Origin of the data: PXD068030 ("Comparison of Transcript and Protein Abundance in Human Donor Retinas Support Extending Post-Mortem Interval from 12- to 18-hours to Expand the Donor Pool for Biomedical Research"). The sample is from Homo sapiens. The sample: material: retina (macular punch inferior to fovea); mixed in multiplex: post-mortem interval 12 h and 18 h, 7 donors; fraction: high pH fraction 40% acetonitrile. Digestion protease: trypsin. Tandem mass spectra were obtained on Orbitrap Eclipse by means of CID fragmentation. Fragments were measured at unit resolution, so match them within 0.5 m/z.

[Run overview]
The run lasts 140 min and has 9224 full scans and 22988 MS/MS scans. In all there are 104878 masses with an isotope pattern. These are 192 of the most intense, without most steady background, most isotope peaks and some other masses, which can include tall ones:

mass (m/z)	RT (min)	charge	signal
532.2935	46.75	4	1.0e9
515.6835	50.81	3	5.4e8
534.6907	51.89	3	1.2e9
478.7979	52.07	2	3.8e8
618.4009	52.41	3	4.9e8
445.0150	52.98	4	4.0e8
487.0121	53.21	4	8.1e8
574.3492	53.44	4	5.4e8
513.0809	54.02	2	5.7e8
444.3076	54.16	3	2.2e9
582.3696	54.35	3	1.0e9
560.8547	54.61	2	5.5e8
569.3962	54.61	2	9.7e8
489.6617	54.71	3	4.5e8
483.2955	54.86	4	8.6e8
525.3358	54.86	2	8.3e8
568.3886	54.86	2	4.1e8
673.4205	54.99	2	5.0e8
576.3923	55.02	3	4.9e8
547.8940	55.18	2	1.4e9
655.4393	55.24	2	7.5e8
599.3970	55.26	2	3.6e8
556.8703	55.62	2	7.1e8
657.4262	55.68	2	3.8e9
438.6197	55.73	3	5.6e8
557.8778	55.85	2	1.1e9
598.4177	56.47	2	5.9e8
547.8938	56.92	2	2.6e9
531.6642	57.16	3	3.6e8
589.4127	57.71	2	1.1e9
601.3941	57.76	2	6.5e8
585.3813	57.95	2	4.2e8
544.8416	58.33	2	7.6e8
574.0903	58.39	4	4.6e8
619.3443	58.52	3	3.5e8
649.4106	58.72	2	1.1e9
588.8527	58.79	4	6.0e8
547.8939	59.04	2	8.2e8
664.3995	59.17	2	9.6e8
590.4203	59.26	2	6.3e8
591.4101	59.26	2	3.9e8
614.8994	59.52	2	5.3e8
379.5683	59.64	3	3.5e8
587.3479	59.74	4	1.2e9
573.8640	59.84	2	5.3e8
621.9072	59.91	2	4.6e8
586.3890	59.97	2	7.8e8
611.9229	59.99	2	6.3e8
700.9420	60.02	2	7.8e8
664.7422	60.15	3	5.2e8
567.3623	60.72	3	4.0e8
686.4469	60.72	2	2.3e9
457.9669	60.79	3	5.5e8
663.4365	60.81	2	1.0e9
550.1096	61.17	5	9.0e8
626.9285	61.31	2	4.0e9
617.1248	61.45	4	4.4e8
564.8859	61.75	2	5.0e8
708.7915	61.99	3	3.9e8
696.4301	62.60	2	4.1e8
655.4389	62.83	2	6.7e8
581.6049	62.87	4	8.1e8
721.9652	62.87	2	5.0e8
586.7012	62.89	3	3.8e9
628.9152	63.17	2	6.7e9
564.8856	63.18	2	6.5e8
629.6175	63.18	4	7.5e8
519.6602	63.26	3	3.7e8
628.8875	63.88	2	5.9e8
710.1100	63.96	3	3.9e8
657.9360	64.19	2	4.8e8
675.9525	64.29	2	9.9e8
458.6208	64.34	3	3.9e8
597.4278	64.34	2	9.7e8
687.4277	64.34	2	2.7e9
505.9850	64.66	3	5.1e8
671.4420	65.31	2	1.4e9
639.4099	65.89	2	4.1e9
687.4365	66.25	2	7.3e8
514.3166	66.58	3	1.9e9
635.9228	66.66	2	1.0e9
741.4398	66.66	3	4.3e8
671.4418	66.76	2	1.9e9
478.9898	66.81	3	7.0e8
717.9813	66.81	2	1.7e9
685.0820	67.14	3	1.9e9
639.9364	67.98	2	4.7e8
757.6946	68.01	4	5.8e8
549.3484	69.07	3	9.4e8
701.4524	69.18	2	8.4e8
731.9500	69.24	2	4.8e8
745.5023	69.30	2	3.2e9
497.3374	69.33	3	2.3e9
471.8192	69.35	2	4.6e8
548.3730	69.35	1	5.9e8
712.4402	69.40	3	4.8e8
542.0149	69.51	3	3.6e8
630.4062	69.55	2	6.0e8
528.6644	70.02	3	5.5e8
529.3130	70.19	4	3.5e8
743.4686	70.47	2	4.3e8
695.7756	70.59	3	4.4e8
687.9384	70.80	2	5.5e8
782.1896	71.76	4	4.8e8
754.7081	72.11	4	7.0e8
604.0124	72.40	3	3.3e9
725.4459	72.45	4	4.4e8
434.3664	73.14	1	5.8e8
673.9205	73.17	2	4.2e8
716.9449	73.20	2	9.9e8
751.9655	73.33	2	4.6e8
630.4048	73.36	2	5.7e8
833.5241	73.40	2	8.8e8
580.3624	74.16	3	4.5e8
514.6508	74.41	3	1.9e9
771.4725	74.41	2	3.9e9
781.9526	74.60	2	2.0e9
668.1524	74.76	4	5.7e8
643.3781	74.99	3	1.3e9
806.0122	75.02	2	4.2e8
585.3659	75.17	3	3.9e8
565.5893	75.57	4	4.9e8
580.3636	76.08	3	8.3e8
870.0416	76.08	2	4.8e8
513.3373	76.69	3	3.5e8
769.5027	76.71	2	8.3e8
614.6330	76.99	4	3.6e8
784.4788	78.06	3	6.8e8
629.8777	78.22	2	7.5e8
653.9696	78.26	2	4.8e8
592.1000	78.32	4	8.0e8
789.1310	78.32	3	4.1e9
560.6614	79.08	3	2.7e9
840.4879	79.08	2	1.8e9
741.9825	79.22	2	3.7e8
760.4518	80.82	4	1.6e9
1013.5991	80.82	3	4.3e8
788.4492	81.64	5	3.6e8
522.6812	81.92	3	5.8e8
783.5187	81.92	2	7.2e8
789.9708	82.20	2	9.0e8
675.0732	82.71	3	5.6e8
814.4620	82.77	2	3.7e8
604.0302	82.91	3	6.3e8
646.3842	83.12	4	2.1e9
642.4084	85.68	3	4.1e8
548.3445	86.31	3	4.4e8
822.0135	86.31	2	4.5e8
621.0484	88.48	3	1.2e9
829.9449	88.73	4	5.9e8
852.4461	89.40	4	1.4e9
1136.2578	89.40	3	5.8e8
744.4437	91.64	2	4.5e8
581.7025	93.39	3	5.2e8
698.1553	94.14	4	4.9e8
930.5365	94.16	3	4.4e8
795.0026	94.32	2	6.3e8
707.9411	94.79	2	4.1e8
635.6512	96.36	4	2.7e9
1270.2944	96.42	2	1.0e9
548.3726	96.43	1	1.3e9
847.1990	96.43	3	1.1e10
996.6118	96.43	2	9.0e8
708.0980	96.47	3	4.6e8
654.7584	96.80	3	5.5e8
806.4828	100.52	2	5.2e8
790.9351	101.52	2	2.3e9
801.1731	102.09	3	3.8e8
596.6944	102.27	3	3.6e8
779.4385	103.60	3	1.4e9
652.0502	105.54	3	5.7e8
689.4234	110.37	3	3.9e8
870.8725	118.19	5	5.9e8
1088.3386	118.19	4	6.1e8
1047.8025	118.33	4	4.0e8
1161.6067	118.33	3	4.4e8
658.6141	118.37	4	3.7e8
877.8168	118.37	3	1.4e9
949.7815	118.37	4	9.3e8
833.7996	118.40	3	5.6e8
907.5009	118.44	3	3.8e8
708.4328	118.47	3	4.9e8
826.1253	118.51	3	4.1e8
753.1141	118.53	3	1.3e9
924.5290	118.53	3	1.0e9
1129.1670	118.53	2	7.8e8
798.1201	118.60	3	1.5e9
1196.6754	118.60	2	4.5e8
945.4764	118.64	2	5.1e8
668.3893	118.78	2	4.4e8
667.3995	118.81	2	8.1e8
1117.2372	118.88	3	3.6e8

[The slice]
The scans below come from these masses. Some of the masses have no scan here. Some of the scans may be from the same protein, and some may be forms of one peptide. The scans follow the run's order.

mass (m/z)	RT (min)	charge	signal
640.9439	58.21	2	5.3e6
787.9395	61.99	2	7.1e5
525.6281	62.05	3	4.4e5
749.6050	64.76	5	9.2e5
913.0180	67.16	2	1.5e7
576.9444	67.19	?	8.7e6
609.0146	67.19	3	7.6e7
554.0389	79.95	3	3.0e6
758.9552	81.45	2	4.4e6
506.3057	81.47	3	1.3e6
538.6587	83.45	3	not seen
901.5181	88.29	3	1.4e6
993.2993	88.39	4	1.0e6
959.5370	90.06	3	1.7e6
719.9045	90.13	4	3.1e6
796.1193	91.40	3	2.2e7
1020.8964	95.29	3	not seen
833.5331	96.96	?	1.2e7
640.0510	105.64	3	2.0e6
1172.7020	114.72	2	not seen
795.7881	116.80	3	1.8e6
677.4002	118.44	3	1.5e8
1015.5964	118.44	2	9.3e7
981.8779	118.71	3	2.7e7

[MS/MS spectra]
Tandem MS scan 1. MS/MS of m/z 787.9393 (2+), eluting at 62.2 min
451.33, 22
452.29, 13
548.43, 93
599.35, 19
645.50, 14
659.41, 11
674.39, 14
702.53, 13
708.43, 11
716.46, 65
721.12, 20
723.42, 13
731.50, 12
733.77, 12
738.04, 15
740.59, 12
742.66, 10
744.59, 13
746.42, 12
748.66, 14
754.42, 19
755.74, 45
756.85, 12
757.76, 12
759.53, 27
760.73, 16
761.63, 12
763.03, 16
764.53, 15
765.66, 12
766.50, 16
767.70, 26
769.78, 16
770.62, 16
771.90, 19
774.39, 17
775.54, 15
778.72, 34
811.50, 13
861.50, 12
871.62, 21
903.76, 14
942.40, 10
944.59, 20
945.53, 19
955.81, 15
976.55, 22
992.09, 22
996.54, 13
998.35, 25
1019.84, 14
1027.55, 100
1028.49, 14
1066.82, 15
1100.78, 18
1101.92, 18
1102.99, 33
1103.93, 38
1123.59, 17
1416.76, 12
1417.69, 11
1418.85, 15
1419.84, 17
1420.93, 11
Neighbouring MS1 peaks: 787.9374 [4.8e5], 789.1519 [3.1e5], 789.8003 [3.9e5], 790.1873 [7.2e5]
Ranked matches: {"[TMTpro]-FFPDTDPK[TMTpro]": "strong, 95%"}
Annotated peaks: 451.33 (y1), 452.29 (b1), 548.43 (y2), 599.35 (b2), 746.42 (y4-H2O), 764.53 (y4), 778.72 (precursor-H2O²⁺), 811.50 (b4), 861.50 (y5-H2O), 976.55 (y6), 1027.55 (b6), 1028.49 (b6+i), 1123.59 (y7)

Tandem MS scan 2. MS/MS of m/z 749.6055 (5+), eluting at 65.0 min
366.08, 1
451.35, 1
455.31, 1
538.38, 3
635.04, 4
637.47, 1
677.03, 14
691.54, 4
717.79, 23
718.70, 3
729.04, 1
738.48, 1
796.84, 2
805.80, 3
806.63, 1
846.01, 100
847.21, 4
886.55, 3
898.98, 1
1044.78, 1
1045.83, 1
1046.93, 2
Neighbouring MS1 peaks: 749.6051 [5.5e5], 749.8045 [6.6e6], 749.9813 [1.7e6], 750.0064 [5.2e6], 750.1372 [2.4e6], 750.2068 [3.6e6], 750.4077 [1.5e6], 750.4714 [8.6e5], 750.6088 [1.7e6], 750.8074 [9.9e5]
Ranked matches: no confident match

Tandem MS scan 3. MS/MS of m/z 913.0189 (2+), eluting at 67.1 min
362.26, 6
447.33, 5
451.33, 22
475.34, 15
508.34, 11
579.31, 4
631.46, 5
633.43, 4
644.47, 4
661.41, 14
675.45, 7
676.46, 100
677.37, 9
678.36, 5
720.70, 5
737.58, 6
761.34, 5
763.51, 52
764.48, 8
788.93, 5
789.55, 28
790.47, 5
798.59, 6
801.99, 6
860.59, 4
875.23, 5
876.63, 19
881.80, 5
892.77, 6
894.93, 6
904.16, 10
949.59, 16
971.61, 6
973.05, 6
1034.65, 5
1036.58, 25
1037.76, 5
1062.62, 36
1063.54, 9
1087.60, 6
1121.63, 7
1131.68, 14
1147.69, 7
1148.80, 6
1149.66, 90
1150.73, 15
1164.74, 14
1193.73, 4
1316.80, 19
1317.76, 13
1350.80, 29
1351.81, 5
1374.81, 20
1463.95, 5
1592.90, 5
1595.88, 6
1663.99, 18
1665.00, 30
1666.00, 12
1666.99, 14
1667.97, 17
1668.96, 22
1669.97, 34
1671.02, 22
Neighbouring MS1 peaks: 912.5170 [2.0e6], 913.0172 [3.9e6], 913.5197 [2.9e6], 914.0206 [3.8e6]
Ranked matches: {"[TMTpro]-GIWQC[Carbamidomethyl]LSPQK[TMTpro]": "very strong, 99%"}
Annotated peaks: 362.26 (b1), 447.33 (a2), 451.33 (y1), 475.34 (b2), 579.31 (y2), 633.43 (a3), 661.41 (b3), 676.46 (y3), 677.37 (y3+i), 763.51 (y4), 764.48 (y4+i), 789.55 (b4), 790.47 (b4+i), 876.63 (y5), 904.16 (precursor-H2O²⁺), 949.59 (b5), 1034.65 (a6), 1036.58 (y6), 1037.76 (y6+i), 1062.62 (b6), 1063.54 (b6+i), 1121.63 (a7), 1131.68 (b7-H2O), 1147.69 (y7-NH3), 1148.80 (y7-NH3+i), 1149.66 (b7), 1150.73 (b7+i), 1164.74 (y7), 1350.80 (y8), 1351.81 (y8+i), 1374.81 (b9), 1463.95 (y9)

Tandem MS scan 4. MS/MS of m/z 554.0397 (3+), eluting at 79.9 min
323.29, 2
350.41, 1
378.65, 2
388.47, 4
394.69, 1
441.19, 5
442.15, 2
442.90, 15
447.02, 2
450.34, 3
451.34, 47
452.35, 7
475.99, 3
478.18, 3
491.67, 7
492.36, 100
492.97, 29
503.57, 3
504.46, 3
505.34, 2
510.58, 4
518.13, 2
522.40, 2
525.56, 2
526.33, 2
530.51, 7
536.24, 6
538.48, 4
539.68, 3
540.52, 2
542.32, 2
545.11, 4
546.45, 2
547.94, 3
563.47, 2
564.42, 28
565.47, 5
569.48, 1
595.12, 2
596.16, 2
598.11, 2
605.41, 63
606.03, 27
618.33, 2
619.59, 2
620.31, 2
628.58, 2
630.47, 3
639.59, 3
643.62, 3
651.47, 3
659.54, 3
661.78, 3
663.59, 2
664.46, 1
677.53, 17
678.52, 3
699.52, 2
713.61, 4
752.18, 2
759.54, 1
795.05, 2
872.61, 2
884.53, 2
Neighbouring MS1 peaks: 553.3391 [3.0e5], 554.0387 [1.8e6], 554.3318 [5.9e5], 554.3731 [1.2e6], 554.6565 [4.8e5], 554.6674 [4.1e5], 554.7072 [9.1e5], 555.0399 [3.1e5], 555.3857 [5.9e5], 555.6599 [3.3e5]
Ranked matches: {"[TMTpro]-LPLAGQVLLK[TMTpro]": "very strong, 99%"}
Annotated peaks: 442.90 (b6²⁺), 451.34 (y1), 452.35 (y1+i), 492.36 (b7²⁺), 564.42 (y2), 565.47 (y2+i), 605.41 (b9²⁺), 677.53 (y3), 678.52 (y3+i), 699.52 (b4), 884.53 (b6)

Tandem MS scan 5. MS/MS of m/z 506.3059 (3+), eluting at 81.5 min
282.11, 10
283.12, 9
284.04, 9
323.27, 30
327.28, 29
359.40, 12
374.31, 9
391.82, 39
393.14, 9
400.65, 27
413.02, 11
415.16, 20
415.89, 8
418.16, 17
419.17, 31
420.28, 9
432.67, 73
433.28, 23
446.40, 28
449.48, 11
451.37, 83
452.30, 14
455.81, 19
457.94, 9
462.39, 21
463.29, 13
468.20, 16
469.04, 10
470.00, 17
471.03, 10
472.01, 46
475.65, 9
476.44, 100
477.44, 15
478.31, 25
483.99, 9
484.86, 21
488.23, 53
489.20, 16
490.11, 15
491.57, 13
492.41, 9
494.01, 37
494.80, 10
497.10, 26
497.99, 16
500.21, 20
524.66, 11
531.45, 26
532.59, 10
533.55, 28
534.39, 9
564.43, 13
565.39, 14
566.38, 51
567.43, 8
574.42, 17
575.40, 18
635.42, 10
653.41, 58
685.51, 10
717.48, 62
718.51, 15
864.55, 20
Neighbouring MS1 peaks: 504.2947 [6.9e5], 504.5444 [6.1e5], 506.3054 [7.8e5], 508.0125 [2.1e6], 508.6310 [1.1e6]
Ranked matches: {"[TMTpro]-LIWFSDK[TMTpro]": "very strong, 99%"}
Annotated peaks: 432.67 (b4²⁺), 451.37 (y1), 452.30 (y1+i), 476.44 (b5²⁺), 494.01 (y5²⁺), 531.45 (b2), 532.59 (b2+i), 566.38 (y2), 567.43 (y2+i), 635.42 (y3-H2O), 653.41 (y3), 717.48 (b3), 718.51 (b3+i), 864.55 (b4)

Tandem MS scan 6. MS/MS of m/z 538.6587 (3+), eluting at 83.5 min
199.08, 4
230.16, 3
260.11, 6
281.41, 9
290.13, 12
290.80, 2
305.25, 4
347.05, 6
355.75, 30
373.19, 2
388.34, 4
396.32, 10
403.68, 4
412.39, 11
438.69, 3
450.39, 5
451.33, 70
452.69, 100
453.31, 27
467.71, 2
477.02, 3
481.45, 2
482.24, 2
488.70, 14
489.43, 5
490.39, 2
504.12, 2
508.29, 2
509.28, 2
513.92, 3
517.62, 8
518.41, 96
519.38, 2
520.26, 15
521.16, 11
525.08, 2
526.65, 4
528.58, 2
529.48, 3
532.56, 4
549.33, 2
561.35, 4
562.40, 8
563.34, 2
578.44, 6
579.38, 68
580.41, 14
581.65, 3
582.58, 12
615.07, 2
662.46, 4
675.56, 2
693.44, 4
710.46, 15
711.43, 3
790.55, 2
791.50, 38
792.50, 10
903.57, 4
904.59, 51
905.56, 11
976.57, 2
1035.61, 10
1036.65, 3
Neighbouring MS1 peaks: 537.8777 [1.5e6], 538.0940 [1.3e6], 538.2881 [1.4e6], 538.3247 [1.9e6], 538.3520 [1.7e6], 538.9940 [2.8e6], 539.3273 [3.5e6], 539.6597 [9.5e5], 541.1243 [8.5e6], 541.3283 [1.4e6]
Ranked matches: {"[TMTpro]-MILEIMQK[TMTpro]": "very strong, 99%"}
Annotated peaks: 290.13 (y2²⁺), 355.75 (y3²⁺), 396.32 (b4²⁺), 412.39 (y4²⁺), 451.33 (y1), 452.69 (b5²⁺), 477.02 (y5²⁺), 518.41 (b6²⁺), 549.33 (b2), 561.35 (y2-H2O), 562.40 (y2-NH3), 563.34 (y2-NH3+i), 579.38 (y2), 580.41 (y2+i), 582.58 (b7²⁺), 662.46 (b3), 693.44 (y3-NH3), 710.46 (y3), 711.43 (y3+i), 791.50 (b4), 792.50 (b4+i), 904.59 (b5), 905.56 (b5+i), 1035.61 (b6), 1036.65 (b6+i)

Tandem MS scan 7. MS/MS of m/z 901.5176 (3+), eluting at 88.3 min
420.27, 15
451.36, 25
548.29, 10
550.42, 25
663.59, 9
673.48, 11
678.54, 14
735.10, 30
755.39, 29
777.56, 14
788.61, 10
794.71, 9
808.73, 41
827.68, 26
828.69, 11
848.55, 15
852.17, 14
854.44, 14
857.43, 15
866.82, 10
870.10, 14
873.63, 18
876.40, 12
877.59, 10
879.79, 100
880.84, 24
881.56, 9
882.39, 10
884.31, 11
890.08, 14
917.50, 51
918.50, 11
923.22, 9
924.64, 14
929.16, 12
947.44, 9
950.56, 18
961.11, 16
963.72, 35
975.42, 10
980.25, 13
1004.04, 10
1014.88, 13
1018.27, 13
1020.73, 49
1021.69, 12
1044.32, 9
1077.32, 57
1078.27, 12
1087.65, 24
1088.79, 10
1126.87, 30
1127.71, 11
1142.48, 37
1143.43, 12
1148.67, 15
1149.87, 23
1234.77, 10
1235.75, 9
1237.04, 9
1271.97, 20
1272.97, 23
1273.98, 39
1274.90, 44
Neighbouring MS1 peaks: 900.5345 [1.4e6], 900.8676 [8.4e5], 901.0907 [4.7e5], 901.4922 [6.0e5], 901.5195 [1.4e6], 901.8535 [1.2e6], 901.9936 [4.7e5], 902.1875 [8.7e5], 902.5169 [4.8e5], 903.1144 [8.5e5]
Ranked matches: {"[TMTpro]-NEN[Deamidated]K[TMTpro]PYLFYFNIVK[TMTpro]": "moderate, 80%", "[TMTpro]-N[Deamidated]ENK[TMTpro]PYLFYFNIVK[TMTpro]": "very weak, 15%"}
Localization is not certain.
Annotated peaks (top candidate): 451.36 (y1), 548.29 (b2), 550.42 (y2), 663.59 (y3), 678.54 (b6²⁺), 735.10 (b7²⁺), 777.56 (y4), 808.73 (b8²⁺), 890.08 (b9²⁺), 924.64 (y5), 963.72 (b10²⁺), 1020.73 (b11²⁺ or y11²⁺), 1077.32 (b12²⁺), 1087.65 (y6), 1088.79 (y6+i), 1126.87 (b13²⁺), 1142.48 (y13²⁺), 1234.77 (y7), 1235.75 (y7+i)

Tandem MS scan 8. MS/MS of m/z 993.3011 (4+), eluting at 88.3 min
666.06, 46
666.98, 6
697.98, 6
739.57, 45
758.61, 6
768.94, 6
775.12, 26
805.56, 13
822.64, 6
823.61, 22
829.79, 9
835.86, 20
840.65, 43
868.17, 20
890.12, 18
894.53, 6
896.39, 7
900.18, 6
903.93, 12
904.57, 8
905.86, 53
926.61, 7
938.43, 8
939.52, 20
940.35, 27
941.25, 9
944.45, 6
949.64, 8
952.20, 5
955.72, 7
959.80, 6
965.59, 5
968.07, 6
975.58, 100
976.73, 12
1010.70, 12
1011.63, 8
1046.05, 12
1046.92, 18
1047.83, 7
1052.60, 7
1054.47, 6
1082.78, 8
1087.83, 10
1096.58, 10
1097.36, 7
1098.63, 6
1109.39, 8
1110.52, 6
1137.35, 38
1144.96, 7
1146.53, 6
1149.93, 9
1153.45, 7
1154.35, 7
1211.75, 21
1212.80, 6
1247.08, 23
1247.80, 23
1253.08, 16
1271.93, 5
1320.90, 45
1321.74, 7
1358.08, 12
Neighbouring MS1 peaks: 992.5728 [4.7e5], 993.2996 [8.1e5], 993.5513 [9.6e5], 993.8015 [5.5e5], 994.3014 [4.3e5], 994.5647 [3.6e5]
Ranked matches: {"[TMTpro]-AAQHQANQAAVAAQAAAAAATVMAFPPGALHPLPK[TMTpro]": "very strong, 99%"}
Annotated peaks: 666.06 (y10²⁺), 739.57 (y11²⁺), 758.61 (y4), 775.12 (y12²⁺), 835.86 (y23³⁺), 840.65 (b5 or y13²⁺), 890.12 (y14²⁺), 894.53 (b6-NH3), 903.93 (b16²⁺), 939.52 (b17²⁺), 1010.70 (b19²⁺), 1046.05 (b20²⁺), 1046.92 (y18²⁺), 1082.78 (y19²⁺), 1087.83 (b21-H2O²⁺), 1096.58 (b21²⁺), 1137.35 (b22-H2O²⁺), 1211.75 (b23²⁺), 1247.08 (b24²⁺), 1253.08 (y23²⁺), 1320.90 (b25²⁺)

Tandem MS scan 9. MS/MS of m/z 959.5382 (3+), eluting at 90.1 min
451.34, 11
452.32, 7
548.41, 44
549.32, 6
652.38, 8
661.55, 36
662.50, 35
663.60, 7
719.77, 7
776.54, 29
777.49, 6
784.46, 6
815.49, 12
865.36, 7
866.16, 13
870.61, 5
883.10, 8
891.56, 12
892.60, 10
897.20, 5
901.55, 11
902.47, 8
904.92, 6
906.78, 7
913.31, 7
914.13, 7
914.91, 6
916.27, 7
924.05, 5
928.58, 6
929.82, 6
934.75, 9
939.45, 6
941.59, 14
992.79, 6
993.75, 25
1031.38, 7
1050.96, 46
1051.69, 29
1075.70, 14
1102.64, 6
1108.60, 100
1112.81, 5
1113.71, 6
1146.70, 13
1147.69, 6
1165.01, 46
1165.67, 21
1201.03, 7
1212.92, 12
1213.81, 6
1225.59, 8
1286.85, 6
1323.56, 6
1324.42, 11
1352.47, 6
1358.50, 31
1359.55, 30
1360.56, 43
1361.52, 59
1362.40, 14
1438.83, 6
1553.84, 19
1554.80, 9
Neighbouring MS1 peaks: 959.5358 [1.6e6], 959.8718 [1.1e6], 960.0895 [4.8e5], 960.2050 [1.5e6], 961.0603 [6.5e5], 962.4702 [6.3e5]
Ranked matches: {"[TMTpro]-FSLYFLAYEDK[TMTpro]N[Deamidated]DIPK[TMTpro]": "very strong, 99%"}
Annotated peaks: 451.34 (y1), 548.41 (y2), 549.32 (y2+i), 652.38 (b3), 661.55 (y3), 776.54 (y4), 784.46 (y8²⁺), 815.49 (b4), 866.16 (y9²⁺), 891.56 (y5), 901.55 (y10²⁺), 993.75 (b11²⁺), 1050.96 (b12²⁺), 1075.70 (b6), 1108.60 (b13²⁺), 1146.70 (b7), 1147.69 (b7+i), 1165.01 (b14²⁺), 1553.84 (b10), 1554.80 (b10+i)

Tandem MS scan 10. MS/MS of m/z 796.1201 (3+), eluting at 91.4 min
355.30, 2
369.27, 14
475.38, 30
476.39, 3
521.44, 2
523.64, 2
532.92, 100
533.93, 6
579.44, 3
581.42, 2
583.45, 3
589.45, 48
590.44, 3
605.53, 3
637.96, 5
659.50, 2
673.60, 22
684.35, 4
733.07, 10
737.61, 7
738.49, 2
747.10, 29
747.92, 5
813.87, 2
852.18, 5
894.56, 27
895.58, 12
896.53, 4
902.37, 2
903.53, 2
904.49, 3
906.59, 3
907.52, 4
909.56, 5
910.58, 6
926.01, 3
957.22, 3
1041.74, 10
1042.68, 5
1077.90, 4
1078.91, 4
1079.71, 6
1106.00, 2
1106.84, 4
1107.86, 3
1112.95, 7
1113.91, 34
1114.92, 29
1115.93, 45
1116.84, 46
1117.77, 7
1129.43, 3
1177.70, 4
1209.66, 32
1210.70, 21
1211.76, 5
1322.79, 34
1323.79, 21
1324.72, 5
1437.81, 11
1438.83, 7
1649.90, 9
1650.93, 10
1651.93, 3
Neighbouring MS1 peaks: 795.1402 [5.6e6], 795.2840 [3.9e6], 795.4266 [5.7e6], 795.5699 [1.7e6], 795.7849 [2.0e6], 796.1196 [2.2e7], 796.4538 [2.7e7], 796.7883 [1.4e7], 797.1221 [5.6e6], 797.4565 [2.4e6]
Ranked matches: {"[TMTpro]-K[TMTpro]PDDLPAFPLFSAFGR": "very strong, 99%"}
Annotated peaks: 369.27 (b1²⁺), 475.38 (b3²⁺), 521.44 (y9²⁺), 532.92 (b4²⁺), 589.45 (b5²⁺), 605.53 (y11²⁺), 637.96 (b6²⁺), 673.60 (b7²⁺), 684.35 (y6), 737.61 (b1), 738.49 (b1+i), 747.10 (b8²⁺), 852.18 (b10²⁺), 894.56 (y8), 895.58 (y8+i), 1041.74 (y9), 1042.68 (y9+i), 1106.84 (b15²⁺), 1177.70 (b5), 1209.66 (y11), 1210.70 (y11+i), 1322.79 (y12), 1323.79 (y12+i), 1437.81 (y13), 1438.83 (y13+i), 1649.90 (y15), 1650.93 (y15+i)

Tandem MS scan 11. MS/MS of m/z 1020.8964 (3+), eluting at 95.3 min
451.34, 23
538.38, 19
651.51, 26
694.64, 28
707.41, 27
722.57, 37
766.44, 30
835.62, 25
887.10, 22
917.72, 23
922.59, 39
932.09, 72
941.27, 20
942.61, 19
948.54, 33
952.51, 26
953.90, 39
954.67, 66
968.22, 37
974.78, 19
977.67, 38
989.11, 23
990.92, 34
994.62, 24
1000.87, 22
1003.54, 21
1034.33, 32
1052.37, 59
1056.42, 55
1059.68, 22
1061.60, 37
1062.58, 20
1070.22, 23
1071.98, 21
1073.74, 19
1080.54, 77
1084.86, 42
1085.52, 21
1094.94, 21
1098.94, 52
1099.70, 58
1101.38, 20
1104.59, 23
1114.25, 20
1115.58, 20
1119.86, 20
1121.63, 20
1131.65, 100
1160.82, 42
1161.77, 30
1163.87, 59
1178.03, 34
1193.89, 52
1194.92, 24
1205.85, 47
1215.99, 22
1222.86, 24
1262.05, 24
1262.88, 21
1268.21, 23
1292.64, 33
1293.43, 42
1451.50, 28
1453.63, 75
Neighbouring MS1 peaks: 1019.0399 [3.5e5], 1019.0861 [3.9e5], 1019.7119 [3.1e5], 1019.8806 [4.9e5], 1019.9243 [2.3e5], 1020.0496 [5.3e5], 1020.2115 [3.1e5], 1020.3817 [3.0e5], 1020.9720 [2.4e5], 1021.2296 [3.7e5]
Ranked matches: {"[TMTpro]-SLSDIQIVQVAC[Carbamidomethyl]GYYHSLALSK[TMTpro]": "very strong, 99%"}
Annotated peaks: 451.34 (y1), 538.38 (y2), 651.51 (y3), 707.41 (b4), 722.57 (y4), 835.62 (y5), 887.10 (y13²⁺), 922.59 (y6), 948.54 (b6), 1000.87 (y15²⁺), 1059.68 (y7), 1061.60 (b7), 1062.58 (b7+i), 1070.22 (b16²⁺), 1104.59 (b17-H2O²⁺), 1160.82 (b8), 1161.77 (b8+i), 1178.03 (y18²⁺), 1205.85 (b19²⁺), 1222.86 (y8), 1262.05 (b20²⁺)

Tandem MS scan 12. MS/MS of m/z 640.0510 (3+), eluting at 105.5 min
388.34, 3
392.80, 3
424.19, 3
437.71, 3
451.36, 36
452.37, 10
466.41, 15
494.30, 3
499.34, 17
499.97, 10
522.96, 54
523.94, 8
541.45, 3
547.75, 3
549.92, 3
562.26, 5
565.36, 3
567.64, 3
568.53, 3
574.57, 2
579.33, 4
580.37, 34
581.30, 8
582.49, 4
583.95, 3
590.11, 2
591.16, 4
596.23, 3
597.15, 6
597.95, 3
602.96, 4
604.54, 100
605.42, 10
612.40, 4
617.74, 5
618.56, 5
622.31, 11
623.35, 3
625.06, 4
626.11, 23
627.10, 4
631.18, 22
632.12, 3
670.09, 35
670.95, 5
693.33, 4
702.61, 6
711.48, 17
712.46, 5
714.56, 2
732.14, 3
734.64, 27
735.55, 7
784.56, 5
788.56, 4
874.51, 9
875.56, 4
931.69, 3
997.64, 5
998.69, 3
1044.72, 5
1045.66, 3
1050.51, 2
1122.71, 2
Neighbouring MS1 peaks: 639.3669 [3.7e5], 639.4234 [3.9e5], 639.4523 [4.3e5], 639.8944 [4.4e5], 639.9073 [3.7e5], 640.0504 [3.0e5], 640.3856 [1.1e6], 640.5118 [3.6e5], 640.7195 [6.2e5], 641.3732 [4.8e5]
Ranked matches: {"[TMTpro]-LPGLVFLYMEK[TMTpro]": "very strong, 99%"}
Annotated peaks: 451.36 (y1), 452.37 (y1+i), 466.41 (b6²⁺), 494.30 (y5²⁺), 522.96 (b7²⁺), 580.37 (y2), 581.30 (y2+i), 604.54 (b8²⁺), 670.09 (b9²⁺), 702.61 (y9²⁺), 711.48 (y3), 712.46 (y3+i), 734.64 (b10²⁺), 784.56 (b5), 874.51 (y4), 875.56 (y4+i), 931.69 (b6), 1044.72 (b7), 1045.66 (b7+i)

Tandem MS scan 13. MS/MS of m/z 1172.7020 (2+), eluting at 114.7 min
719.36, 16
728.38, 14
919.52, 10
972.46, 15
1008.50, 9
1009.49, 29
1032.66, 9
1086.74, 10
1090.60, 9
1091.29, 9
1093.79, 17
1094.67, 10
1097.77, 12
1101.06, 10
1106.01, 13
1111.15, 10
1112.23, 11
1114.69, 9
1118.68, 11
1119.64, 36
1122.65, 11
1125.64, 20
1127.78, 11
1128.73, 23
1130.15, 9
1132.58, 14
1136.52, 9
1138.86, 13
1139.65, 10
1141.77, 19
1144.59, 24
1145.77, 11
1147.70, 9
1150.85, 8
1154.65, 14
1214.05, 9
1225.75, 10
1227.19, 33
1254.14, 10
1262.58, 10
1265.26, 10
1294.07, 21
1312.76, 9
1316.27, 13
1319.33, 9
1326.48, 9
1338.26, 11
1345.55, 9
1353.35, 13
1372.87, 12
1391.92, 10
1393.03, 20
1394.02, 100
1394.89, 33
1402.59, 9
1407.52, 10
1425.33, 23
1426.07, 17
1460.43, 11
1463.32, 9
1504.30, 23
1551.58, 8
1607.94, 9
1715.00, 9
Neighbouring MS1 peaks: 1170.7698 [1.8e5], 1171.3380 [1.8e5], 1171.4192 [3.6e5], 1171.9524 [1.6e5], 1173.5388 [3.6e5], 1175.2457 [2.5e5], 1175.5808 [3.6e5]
Ranked matches: {"[TMTpro]-VLILNDNLLLSLPSNVFR": "strong, 90%"}
Annotated peaks: 719.36 (y6), 919.52 (y8), 972.46 (b6), 1032.66 (y9), 1086.74 (b7), 1312.76 (b9), 1372.87 (y12), 1426.07 (b10), 1607.94 (b12-H2O), 1715.00 (y15)

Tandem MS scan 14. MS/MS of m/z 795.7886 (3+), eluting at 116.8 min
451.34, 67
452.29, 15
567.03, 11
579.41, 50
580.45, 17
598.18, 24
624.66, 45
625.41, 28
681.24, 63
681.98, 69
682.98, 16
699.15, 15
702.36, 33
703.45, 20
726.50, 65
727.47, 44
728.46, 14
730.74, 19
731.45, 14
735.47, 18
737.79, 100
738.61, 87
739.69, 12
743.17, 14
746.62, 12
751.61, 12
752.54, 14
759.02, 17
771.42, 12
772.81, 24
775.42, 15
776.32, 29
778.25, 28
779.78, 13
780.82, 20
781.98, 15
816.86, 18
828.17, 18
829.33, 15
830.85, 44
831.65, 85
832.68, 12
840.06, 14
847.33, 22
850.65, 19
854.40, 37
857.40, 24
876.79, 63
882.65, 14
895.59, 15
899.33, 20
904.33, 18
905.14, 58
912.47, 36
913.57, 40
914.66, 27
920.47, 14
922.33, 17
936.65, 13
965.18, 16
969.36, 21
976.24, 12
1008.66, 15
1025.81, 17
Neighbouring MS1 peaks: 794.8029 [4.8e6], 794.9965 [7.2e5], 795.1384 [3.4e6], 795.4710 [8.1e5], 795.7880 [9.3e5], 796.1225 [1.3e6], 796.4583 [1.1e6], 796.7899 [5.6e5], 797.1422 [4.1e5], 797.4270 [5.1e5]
Ranked matches: {"[TMTpro]-EEMGIGGVLGLLWFQK[TMTpro]": "strong, 90%"}
Annotated peaks: 451.34 (y1), 452.29 (y1+i), 579.41 (y2), 580.45 (y2+i), 624.66 (b10²⁺), 681.24 (b11²⁺), 726.50 (y3), 737.79 (b12²⁺), 830.85 (b13²⁺), 912.47 (y4), 1025.81 (y5)

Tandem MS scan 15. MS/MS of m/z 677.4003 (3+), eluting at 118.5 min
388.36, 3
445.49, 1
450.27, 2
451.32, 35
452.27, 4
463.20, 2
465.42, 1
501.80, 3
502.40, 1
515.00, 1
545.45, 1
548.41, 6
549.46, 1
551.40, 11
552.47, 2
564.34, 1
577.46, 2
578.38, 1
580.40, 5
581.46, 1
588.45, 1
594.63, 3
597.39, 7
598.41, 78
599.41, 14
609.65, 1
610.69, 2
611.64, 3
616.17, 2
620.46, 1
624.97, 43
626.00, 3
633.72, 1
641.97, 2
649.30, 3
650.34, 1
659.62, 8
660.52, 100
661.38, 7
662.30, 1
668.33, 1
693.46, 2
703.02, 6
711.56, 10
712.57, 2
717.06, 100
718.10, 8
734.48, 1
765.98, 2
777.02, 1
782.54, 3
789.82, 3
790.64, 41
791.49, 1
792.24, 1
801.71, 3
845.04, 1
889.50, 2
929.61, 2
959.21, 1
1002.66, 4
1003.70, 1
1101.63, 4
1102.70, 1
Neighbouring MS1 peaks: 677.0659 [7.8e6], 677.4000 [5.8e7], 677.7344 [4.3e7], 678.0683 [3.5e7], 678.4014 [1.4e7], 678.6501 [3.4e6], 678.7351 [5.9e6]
Ranked matches: {"[TMTpro]-NEVLEIVM[Oxidation]AIFK[TMTpro]": "very strong, 99%"}
Annotated peaks: 451.32 (y1), 452.27 (y1+i), 501.80 (b6²⁺), 548.41 (b2), 549.46 (b2+i), 551.40 (b7²⁺), 580.40 (y2-H2O), 581.46 (y2-H2O+i), 598.41 (y2), 599.41 (y2+i), 624.97 (b8²⁺), 660.52 (b9²⁺), 711.56 (y3), 712.57 (y3+i), 717.06 (b10²⁺), 782.54 (y4), 790.64 (b11²⁺), 929.61 (y5), 1002.66 (b6), 1003.70 (b6+i), 1101.63 (b7), 1102.70 (b7+i)

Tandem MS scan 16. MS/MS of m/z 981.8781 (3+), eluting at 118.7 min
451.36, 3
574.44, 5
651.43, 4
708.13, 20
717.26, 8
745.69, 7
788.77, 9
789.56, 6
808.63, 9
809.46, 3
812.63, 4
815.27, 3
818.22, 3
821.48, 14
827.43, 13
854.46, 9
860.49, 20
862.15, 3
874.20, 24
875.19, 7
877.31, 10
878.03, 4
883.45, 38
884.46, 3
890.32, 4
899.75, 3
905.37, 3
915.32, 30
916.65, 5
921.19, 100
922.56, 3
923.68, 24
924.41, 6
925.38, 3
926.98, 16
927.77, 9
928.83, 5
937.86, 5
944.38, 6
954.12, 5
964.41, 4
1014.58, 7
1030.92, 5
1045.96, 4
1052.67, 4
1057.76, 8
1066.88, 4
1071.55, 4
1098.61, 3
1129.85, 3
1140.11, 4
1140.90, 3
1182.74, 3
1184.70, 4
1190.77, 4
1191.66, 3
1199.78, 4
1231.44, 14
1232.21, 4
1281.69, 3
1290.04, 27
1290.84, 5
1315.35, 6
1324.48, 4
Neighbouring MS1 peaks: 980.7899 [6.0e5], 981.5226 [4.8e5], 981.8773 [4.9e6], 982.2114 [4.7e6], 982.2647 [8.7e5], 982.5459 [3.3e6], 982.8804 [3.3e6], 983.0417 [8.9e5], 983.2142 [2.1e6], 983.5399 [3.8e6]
Ranked matches: {"[TMTpro]-AGVQQPVYATIGSGIVNTAFTVVSLF": "weak, 60%"}
Annotated peaks: 808.63 (b14-H2O²⁺), 874.20 (b15²⁺), 883.45 (y8), 884.46 (y8+i), 923.68 (b16²⁺), 1098.61 (y10), 1231.44 (b22-H2O²⁺), 1290.04 (b23²⁺)

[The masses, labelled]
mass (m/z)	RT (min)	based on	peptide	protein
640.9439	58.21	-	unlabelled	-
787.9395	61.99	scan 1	[TMTpro]-FFPDTDPK[TMTpro]	RCVRN
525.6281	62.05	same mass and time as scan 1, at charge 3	[TMTpro]-FFPDTDPK[TMTpro]	RCVRN
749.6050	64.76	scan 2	unlabelled	-
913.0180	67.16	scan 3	[TMTpro]-GIWQC[Carbamidomethyl]LSPQK[TMTpro]	RGR
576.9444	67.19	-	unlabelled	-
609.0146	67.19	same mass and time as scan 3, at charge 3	[TMTpro]-GIWQC[Carbamidomethyl]LSPQK[TMTpro]	RGR
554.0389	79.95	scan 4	[TMTpro]-LPLAGQVLLK[TMTpro]	IGF2BP2
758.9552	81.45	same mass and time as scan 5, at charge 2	[TMTpro]-LIWFSDK[TMTpro]	HERC4
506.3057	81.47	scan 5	[TMTpro]-LIWFSDK[TMTpro]	HERC4
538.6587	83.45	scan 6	[TMTpro]-MILEIMQK[TMTpro]	IGF2BP2
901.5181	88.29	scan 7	[TMTpro]-NEN[Deamidated]K[TMTpro]PYLFYFNIVK[TMTpro] (site uncertain)	SLC44A2
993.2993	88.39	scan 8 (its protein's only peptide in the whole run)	[TMTpro]-AAQHQANQAAVAAQAAAAAATVMAFPPGALHPLPK[TMTpro]	MBNL2 (rests on one peptide)
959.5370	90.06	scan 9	[TMTpro]-FSLYFLAYEDK[TMTpro]N[Deamidated]DIPK[TMTpro]	GLO1
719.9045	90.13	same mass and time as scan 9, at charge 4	[TMTpro]-FSLYFLAYEDK[TMTpro]N[Deamidated]DIPK[TMTpro]	GLO1
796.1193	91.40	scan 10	[TMTpro]-K[TMTpro]PDDLPAFPLFSAFGR	SLC44A2
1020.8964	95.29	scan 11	[TMTpro]-SLSDIQIVQVAC[Carbamidomethyl]GYYHSLALSK[TMTpro]	HERC4
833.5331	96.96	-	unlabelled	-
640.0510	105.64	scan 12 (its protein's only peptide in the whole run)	[TMTpro]-LPGLVFLYMEK[TMTpro]	PRELP (rests on one peptide)
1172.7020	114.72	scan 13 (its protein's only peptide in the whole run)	[TMTpro]-VLILNDNLLLSLPSNVFR	SLITRK2 (rests on one peptide)
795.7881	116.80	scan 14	[TMTpro]-EEMGIGGVLGLLWFQK[TMTpro]	ACLY
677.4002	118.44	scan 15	[TMTpro]-NEVLEIVM[Oxidation]AIFK[TMTpro]	RCVRN
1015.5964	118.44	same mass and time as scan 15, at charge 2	[TMTpro]-NEVLEIVM[Oxidation]AIFK[TMTpro]	RCVRN
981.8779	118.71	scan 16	[TMTpro]-AGVQQPVYATIGSGIVNTAFTVVSLF (uncertain)	SLC2A1, if the peptide is right

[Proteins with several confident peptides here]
- Scans 1 and 15: 2 peptides of Recoverin (RCVRN, P35243). These scans cover residues 56-63 and 120-131 of its 200 residues.
- Scans 4 and 6: 2 peptides of Insulin-like growth factor 2 mRNA-binding protein 2 (IGF2BP2, Q9Y6M1). These scans cover residues 28-37 and 257-264 of its 599 residues.
- Scans 5 and 11: 2 peptides of Probable E3 ubiquitin-protein ligase HERC4 (HERC4, Q5GLZ8). These scans cover residues 133-154 and 781-787 of its 1057 residues.
- Scans 7 and 10: 2 peptides of Choline transporter-like protein 2 (SLC44A2, Q8IWA5). These scans cover residues 81-94 and 481-496 of its 706 residues.